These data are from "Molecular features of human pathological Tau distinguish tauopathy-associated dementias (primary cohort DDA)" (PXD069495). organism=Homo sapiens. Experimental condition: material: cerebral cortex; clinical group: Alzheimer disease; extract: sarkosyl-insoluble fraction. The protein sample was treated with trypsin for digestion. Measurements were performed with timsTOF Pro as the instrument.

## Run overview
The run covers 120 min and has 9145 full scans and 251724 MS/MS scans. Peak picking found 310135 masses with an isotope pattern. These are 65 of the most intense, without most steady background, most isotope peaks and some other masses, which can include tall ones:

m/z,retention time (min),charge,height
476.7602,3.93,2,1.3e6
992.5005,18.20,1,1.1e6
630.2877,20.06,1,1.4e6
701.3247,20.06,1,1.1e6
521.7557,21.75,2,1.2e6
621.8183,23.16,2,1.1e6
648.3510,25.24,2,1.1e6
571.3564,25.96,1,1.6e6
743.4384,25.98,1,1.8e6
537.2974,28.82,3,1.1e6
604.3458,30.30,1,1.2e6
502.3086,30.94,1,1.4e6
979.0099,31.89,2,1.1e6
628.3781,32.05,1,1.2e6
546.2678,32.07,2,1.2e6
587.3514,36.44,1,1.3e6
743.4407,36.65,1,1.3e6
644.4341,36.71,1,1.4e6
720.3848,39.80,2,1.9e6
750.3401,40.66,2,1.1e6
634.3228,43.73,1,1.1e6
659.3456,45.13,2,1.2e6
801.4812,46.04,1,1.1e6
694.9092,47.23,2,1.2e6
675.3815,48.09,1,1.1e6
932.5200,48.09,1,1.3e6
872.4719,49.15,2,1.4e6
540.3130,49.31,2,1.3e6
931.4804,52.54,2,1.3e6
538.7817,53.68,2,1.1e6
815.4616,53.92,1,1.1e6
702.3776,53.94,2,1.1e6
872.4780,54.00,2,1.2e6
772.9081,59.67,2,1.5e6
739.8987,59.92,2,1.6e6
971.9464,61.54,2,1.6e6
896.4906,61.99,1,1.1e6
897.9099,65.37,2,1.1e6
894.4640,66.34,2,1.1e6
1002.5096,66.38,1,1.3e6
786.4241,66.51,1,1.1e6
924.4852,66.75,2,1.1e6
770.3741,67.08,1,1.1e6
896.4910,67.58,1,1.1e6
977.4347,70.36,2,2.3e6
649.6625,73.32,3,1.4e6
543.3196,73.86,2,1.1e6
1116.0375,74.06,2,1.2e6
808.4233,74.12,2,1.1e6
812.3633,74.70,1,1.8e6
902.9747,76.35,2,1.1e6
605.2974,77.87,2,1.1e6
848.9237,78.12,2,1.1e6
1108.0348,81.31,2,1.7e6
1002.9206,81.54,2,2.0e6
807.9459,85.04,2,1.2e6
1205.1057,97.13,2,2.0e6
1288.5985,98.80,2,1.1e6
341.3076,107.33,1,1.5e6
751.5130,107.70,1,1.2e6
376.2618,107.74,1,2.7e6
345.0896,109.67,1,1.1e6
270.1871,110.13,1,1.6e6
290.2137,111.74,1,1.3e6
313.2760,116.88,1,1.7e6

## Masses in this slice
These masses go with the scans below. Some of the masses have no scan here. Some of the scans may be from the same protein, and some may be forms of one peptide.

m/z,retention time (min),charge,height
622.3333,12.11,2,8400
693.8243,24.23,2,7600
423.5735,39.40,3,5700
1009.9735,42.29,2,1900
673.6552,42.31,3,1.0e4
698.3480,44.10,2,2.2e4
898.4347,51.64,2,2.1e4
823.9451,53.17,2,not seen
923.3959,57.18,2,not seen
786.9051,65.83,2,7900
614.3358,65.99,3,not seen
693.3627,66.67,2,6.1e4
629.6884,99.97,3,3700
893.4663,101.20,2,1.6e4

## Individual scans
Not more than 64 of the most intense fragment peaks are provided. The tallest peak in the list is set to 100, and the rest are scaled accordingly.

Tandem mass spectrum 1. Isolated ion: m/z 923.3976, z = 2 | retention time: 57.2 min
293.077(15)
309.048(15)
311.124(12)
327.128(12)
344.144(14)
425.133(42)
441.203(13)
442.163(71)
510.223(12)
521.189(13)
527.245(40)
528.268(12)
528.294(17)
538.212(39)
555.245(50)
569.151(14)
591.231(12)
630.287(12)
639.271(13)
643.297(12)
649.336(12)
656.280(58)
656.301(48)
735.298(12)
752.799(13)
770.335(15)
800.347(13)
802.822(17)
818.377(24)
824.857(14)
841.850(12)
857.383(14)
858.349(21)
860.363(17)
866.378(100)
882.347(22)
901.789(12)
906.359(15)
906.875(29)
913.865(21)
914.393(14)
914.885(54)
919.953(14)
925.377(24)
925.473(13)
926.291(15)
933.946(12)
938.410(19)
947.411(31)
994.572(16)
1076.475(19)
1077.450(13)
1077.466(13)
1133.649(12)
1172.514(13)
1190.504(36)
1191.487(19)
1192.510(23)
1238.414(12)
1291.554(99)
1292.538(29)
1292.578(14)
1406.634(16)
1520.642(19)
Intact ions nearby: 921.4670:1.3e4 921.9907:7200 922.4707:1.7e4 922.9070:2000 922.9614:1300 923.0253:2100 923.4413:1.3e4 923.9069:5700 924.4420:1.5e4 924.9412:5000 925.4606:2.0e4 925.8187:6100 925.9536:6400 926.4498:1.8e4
Leading candidate: no reliable match

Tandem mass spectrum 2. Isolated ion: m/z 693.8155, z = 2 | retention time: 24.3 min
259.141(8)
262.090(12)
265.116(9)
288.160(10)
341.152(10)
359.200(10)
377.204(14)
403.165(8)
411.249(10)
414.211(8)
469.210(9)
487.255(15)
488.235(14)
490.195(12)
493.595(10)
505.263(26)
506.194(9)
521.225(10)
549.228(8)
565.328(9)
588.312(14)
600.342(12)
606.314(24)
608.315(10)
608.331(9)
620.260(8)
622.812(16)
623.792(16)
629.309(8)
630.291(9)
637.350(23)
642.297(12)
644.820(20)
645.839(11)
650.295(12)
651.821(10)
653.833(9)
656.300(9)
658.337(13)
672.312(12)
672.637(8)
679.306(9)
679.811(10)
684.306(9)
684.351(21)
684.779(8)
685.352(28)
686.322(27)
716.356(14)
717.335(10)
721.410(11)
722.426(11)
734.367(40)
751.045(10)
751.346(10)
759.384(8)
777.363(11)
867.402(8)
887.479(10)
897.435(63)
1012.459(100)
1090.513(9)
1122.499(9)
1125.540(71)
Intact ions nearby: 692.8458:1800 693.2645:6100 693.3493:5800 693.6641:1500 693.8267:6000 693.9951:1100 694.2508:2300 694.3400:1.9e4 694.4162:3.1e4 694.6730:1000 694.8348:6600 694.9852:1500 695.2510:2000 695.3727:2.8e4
Leading candidate: SC[Propionamide]LDYQTQETK
Estimated confidence: 0.99
Also possible: none close
Source protein: A-kinase anchor protein 10, mitochondrial (AKAP10, O43572)
Assigned peaks:
377.20 → y3
505.26 → y4
606.31 → y5
734.37 → y6
897.44 → y7
1012.46 → y8
1125.54 → y9
650.30 → y10^2
262.09 → b2
490.20 → b4
487.26 → y4-18
488.24 → y4-17
716.36 → y6-18
717.34 → y6-17
403.17 → internal C[Propionamide]LD

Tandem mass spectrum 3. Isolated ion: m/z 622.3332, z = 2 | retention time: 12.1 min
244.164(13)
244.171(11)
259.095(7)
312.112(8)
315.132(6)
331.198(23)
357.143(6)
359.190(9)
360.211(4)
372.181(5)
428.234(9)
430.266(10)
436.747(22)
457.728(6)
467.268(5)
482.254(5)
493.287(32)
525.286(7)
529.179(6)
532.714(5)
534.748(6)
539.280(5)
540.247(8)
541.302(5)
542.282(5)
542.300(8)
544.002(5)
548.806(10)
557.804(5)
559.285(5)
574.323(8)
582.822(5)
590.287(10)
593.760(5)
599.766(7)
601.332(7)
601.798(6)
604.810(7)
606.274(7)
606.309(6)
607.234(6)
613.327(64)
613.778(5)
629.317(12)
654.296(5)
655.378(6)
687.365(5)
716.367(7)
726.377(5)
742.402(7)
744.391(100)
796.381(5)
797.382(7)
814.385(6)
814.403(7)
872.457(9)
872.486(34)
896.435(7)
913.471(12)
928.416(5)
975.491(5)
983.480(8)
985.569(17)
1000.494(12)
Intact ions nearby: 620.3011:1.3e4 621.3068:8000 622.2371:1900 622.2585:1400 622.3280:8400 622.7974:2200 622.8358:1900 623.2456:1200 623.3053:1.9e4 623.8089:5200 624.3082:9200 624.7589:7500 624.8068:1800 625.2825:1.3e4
Leading candidate: EELIQGLEANK
Estimated confidence: 0.25
Also possible: none close
Source protein: Enteropeptidase (TMPRSS15, P98073), if the peptide is right
Assigned peaks:
574.32 → y5
872.49 → y8
436.75 → y8^2
985.57 → y9
493.29 → y9^2
557.80 → y10^2
259.10 → b2
372.18 → b3
613.33 → b5
428.23 → y8-17^2
548.81 → y10-18^2
315.13 → internal EAN

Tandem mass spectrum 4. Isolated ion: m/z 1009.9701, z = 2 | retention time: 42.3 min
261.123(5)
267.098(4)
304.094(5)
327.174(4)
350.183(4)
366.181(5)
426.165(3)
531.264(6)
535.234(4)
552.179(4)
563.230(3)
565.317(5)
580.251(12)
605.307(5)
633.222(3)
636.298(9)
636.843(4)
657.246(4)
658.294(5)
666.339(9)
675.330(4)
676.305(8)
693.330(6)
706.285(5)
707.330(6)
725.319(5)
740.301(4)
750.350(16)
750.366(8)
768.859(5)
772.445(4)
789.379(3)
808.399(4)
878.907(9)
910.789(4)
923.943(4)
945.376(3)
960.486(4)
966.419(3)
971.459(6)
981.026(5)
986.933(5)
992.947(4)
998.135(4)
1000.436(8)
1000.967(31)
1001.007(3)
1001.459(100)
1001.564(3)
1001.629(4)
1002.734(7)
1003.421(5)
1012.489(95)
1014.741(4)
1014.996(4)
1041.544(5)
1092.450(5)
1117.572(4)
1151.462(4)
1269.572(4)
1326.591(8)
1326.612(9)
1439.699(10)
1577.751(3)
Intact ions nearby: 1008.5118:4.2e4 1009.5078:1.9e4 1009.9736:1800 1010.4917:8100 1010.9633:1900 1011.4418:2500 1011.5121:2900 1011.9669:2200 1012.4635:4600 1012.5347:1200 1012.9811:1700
Leading candidate: QGQEHIGSSC[Propionamide]SFAEQALR
Estimated confidence: 0.60
Also possible: none close
Source protein: Tripartite motif-containing protein 3 (TRIM3, O75382), if the peptide is right
Assigned peaks:
1269.57 → y11
1326.61 → y12
1439.70 → y13
580.25 → b5
693.33 → b6
750.35 → b7
426.17 → b4-17
563.23 → b5-17
675.33 → b6-18
676.31 → b6-17
1000.97 → p-18^2
1001.46 → p-17^2

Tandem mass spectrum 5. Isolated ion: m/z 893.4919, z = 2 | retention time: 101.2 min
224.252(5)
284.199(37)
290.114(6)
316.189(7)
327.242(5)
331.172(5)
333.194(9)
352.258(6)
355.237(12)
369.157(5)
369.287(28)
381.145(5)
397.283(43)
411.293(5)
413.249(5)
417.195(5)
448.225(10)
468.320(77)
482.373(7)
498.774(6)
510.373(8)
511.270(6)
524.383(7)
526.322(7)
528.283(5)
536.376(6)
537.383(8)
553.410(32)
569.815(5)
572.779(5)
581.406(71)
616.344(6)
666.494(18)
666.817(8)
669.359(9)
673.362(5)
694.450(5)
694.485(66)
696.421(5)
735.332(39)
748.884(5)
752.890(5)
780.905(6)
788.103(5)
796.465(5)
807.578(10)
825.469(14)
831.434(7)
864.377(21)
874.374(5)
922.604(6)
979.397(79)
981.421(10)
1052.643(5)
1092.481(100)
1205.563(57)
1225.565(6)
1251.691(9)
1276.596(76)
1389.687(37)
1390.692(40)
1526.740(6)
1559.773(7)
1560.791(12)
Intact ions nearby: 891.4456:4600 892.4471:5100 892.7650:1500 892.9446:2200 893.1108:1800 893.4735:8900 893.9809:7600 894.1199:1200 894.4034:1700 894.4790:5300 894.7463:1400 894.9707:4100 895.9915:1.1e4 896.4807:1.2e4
Leading candidate: ILGILALIDEGETDWK
Estimated confidence: 0.99
Also possible: none close
Source protein: Inorganic pyrophosphatase 2, mitochondrial (PPA2, Q9H2U2)
Assigned peaks:
333.19 → y2
448.23 → y3
735.33 → y6
864.38 → y7
979.40 → y8
1092.48 → y9
1205.56 → y10
1276.60 → y11
1389.69 → y12
1559.77 → y14
284.20 → b3
397.28 → b4
510.37 → b5
581.41 → b6
694.49 → b7
807.58 → b8
922.60 → b9
369.29 → a4
482.37 → a5
553.41 → a6
666.49 → a7
355.24 → internal GILA
1390.69 → y12 isotope

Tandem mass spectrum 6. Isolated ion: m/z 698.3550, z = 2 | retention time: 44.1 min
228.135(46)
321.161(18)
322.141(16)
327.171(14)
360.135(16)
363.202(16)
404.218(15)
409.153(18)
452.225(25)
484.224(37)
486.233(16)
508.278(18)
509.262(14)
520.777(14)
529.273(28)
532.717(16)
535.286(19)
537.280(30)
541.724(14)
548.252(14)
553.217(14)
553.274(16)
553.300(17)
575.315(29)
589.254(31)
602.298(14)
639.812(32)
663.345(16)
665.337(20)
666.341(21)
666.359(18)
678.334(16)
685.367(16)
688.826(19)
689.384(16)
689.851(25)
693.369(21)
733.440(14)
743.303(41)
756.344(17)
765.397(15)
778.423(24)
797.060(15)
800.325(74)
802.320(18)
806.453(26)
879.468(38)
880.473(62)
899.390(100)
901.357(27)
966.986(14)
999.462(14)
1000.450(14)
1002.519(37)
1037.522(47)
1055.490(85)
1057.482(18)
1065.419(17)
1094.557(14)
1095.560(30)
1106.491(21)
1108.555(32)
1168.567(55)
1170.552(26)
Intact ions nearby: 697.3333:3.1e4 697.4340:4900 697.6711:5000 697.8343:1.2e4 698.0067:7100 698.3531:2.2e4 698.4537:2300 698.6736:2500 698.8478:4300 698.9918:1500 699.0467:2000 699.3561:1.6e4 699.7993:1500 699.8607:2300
Leading candidate: VQIGVVGGSDYC[Propionamide]K
Estimated confidence: 0.99
Also possible: none close
Source protein: Phosphomannomutase 1 (PMM1, Q92871)
Assigned peaks:
321.16 → y2
484.22 → y3
743.30 → y6
800.33 → y7
899.39 → y8
1055.49 → y10
1168.57 → y11
228.14 → b2
639.81 → y12-18^2
Likely also present: LGESQTLQQFSR, charge 2, m/z 697.36; its peaks: y4 537.28, y5 665.34, y6 778.42, y7 879.47, y9 1094.56

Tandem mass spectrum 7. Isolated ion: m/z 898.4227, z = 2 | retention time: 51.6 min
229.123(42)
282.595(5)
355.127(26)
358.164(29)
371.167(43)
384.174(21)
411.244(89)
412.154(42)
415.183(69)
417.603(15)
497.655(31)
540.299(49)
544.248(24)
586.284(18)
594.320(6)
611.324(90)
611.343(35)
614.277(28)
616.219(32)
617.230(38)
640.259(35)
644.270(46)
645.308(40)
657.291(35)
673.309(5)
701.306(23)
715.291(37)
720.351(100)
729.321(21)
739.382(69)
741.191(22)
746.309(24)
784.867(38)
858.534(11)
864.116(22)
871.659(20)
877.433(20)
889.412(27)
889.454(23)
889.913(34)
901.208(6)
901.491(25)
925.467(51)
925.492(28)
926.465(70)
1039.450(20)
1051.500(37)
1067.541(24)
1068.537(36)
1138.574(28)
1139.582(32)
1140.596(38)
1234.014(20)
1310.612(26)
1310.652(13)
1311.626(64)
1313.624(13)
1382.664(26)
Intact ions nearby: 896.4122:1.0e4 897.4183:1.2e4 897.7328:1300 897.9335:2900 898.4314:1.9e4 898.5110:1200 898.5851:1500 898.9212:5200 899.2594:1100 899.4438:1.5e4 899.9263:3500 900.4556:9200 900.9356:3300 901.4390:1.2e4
Leading candidate: DLEGAGDAAAWQAEHVR
Estimated confidence: 0.99
Also possible: none close
Source protein: Protein adenylyltransferase SelO, mitochondrial (SELENOO, Q9BVL4)
Assigned peaks:
411.24 → y3
540.30 → y4
611.32 → y5
739.38 → y6
925.47 → y7
1067.54 → y9
1138.57 → y10
1310.61 → y12
229.12 → b2
358.16 → b3
415.18 → b4
640.26 → b7-18
1039.45 → b11-18
889.41 → p-18^2
889.91 → p-17^2
1139.58 → y10 isotope

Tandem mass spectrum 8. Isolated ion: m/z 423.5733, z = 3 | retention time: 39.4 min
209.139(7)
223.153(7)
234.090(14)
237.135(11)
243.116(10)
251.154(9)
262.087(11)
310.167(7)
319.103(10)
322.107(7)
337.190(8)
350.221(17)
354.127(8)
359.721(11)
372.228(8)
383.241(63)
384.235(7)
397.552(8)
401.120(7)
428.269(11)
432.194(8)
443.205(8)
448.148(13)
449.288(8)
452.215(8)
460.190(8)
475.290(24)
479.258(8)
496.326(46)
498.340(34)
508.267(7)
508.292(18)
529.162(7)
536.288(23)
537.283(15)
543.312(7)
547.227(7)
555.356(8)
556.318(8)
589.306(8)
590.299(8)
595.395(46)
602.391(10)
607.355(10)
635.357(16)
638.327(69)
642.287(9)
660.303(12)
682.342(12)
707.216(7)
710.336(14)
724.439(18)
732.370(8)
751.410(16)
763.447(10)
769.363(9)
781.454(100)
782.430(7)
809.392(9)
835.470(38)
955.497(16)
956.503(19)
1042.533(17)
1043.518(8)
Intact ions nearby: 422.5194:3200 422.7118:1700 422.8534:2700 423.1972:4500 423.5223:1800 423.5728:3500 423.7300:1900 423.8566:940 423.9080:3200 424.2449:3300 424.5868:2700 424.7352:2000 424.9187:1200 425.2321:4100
Leading candidate: ILSC[Propionamide]GEVIHVK
Estimated confidence: 0.99
Also possible: none close
Source protein: Inorganic pyrophosphatase 2, mitochondrial (PPA2, Q9H2U2)
Assigned peaks:
383.24 → y3
496.33 → y4
595.40 → y5
724.44 → y6
781.45 → y7
955.50 → y8
1042.53 → y9
763.45 → y7-18
350.22 → internal VIH
432.19 → internal LSC[Propionamide]G
448.15 → internal SC[Propionamide]GE
449.29 → internal VIHV
460.19 → internal C[Propionamide]GEV
956.50 → y8 isotope

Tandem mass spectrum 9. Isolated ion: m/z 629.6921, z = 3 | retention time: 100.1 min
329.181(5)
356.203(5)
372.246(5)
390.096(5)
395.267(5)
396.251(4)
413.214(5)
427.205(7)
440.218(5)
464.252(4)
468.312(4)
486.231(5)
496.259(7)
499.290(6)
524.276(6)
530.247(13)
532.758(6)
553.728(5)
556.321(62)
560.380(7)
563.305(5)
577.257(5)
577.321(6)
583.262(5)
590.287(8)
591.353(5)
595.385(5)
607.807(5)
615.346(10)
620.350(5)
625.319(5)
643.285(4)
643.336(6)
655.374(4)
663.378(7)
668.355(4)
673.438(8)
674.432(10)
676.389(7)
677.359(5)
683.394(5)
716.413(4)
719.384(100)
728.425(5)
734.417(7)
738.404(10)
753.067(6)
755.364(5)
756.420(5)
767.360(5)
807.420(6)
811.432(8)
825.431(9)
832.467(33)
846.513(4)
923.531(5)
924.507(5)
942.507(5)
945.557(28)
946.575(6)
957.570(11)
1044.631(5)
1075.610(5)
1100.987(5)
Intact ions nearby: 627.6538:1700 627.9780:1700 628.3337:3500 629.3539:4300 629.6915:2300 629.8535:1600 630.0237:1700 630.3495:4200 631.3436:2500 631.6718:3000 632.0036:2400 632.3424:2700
Leading candidate: TEGELLLSVLLYGQPVR
Estimated confidence: 0.99
Also possible: none close
Source protein: Tripartite motif-containing protein 3 (TRIM3, O75382)
Assigned peaks:
499.29 → y4
556.32 → y5
719.38 → y6
832.47 → y7
945.56 → y8
1044.63 → y9
530.25 → b5
643.34 → b6
756.42 → b7
942.51 → b9
625.32 → b6-18
738.40 → b7-18
825.43 → b8-18
924.51 → b9-18
728.43 → a7

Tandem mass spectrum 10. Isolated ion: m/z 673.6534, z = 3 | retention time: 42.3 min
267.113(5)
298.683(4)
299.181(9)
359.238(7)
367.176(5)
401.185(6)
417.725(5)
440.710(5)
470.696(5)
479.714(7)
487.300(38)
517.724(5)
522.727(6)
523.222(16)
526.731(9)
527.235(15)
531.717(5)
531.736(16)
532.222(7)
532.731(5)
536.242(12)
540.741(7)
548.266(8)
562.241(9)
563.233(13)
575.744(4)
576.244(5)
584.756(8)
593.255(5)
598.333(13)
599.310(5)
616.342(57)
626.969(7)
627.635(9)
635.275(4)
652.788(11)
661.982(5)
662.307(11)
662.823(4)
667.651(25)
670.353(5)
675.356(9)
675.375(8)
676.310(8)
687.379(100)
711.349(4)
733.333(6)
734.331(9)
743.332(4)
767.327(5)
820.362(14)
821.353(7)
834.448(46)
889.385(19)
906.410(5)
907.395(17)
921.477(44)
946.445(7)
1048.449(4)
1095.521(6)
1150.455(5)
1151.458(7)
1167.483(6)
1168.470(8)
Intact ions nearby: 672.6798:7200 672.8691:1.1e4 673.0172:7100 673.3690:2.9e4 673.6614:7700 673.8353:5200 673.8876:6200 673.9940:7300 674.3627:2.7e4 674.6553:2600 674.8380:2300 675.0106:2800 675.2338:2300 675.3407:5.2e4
Leading candidate: QGQEHIGSSC[Propionamide]SFAEQALR
Estimated confidence: 0.90
Also possible: none close
Source protein: Tripartite motif-containing protein 3 (TRIM3, O75382)
Assigned peaks:
359.24 → y3
487.30 → y4
616.34 → y5
687.38 → y6
834.45 → y7
417.73 → y7^2
921.48 → y8
1095.52 → y9
548.27 → y9^2
593.26 → b11^2
598.33 → y5-18
599.31 → y5-17
670.35 → y6-17
711.35 → y13-18^2
562.24 → b5-18
676.31 → b6-17
733.33 → b7-17
820.36 → b8-17
906.41 → b9-18
907.40 → b9-17
1167.48 → b11-18
1168.47 → b11-17
667.65 → p-18^3

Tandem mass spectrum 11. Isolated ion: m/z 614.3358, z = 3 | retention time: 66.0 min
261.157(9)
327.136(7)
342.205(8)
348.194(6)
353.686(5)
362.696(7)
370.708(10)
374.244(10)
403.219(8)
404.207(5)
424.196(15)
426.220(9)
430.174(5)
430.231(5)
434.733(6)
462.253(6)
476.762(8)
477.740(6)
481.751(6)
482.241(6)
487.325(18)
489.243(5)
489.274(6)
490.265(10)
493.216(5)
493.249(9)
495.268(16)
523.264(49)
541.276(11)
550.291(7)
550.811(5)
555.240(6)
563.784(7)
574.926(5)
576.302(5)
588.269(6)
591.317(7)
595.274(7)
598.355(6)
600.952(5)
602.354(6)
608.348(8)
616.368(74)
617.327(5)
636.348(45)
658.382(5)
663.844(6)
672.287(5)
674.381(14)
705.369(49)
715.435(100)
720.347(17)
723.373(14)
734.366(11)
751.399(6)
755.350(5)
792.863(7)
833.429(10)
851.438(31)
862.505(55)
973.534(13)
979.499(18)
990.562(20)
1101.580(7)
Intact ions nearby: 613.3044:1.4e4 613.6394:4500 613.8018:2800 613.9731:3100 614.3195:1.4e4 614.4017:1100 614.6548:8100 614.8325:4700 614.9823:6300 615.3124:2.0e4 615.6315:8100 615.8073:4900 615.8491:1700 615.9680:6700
Leading candidate: TQHGVLSQQFVELINK
Estimated confidence: 0.99
Also possible: none close
Source protein: Syntaxin-4 (STX4, Q12846)
Assigned peaks:
261.16 → y2
374.24 → y3
487.33 → y4
616.37 → y5
715.44 → y6
862.51 → y7
990.56 → y8
424.20 → b4
523.26 → b5
636.35 → b6
851.44 → b8
426.22 → b8^2
979.50 → b9
563.78 → b10^2
598.36 → y5-18
973.53 → y8-17
550.81 → y9-18^2
705.37 → b7-18
833.43 → b8-18
495.27 → a5
342.21 → internal VEL
489.27 → internal FVEL

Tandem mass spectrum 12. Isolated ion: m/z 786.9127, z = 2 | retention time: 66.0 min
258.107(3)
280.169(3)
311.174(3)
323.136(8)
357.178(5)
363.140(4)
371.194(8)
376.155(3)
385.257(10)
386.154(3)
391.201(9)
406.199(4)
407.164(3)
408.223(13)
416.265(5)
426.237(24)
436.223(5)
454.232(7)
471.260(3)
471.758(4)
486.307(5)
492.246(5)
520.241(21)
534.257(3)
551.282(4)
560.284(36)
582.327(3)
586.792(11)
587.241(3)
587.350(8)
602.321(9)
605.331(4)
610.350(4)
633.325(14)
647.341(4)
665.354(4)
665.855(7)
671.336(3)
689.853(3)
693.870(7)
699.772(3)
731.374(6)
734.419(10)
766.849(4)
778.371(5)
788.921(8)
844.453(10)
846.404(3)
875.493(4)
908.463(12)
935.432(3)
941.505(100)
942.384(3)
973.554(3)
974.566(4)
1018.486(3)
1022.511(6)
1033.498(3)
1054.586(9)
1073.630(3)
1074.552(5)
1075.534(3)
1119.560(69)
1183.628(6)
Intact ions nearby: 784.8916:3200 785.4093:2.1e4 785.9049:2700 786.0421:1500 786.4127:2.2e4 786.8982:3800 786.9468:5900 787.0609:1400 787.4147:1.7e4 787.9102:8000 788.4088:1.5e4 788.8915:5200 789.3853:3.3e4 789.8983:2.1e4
Leading candidate: EGGPLPNC[Propionamide]FTTPLR
Estimated confidence: 0.90
Also possible: none close
Source protein: A-kinase anchor protein 10, mitochondrial (AKAP10, O43572)
Assigned peaks:
385.26 → y3
486.31 → y4
587.35 → y5
734.42 → y6
908.46 → y7
1022.51 → y8
1119.56 → y9
560.28 → y9^2
665.35 → y11^2
693.87 → y12^2
454.23 → b5
551.28 → b6
323.14 → b4-18
436.22 → b5-18
426.24 → a5
665.86 → y11^2 isotope

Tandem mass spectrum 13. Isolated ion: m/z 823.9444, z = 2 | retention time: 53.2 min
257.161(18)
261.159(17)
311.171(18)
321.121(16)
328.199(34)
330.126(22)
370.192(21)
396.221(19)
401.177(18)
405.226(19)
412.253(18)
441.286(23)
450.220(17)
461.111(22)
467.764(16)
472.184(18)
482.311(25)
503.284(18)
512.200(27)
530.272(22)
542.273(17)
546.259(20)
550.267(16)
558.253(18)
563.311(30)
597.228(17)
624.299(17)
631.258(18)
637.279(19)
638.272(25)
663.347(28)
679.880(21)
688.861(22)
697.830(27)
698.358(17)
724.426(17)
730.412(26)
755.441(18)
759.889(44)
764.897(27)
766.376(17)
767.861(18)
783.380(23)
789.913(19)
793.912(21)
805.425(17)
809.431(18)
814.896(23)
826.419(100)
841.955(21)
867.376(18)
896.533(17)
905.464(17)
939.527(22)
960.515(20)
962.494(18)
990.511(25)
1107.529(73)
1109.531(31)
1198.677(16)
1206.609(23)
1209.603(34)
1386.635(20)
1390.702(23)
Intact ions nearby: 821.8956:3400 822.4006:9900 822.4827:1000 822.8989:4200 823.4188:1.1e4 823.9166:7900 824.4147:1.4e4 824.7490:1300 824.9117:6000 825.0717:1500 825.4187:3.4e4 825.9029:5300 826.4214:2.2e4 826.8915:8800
Leading candidate: KQALVSDLETIC[Propionamide]GAK
Estimated confidence: 0.99
Also possible: none close
Source protein: Tripartite motif-containing protein 3 (TRIM3, O75382)
Assigned peaks:
663.35 → y6
905.46 → y8
1107.53 → y10
1206.61 → y11
1390.70 → y13
759.89 → y14^2
257.16 → b2
328.20 → b3
441.29 → b4
1198.68 → b11
311.17 → b3-17
412.25 → internal QALV

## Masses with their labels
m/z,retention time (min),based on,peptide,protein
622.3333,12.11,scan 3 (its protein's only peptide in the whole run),EELIQGLEANK (only a guess),"TMPRSS15, if the peptide is right (rests on one peptide)"
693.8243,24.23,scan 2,SC[Propionamide]LDYQTQETK,AKAP10
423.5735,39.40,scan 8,ILSC[Propionamide]GEVIHVK,PPA2
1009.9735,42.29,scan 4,QGQEHIGSSC[Propionamide]SFAEQALR (uncertain),"TRIM3, if the peptide is right"
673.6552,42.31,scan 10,QGQEHIGSSC[Propionamide]SFAEQALR,TRIM3
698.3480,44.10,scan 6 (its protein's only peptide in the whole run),VQIGVVGGSDYC[Propionamide]K,PMM1 (rests on one peptide)
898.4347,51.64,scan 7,DLEGAGDAAAWQAEHVR,SELENOO
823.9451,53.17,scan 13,KQALVSDLETIC[Propionamide]GAK,TRIM3
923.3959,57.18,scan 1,unknown,-
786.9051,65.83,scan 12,EGGPLPNC[Propionamide]FTTPLR,AKAP10
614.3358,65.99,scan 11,TQHGVLSQQFVELINK,STX4
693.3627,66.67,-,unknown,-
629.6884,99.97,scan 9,TEGELLLSVLLYGQPVR,TRIM3
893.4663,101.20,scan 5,ILGILALIDEGETDWK,PPA2

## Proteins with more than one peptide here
- Scans 2 and 12: 2 peptides of A-kinase anchor protein 10, mitochondrial (AKAP10, O43572). These scans cover residues 109-119 and 468-481 of its 662 residues.
- Scans 5 and 8: 2 peptides of Inorganic pyrophosphatase 2, mitochondrial (PPA2, Q9H2U2). These scans cover residues 177-203 of its 334 residues.
- Scans 9, 10 and 13: 3 peptides of Tripartite motif-containing protein 3 (TRIM3, O75382). These scans cover residues 216-230, 243-260 and 394-410 of its 744 residues. Scan 4 may belong here too.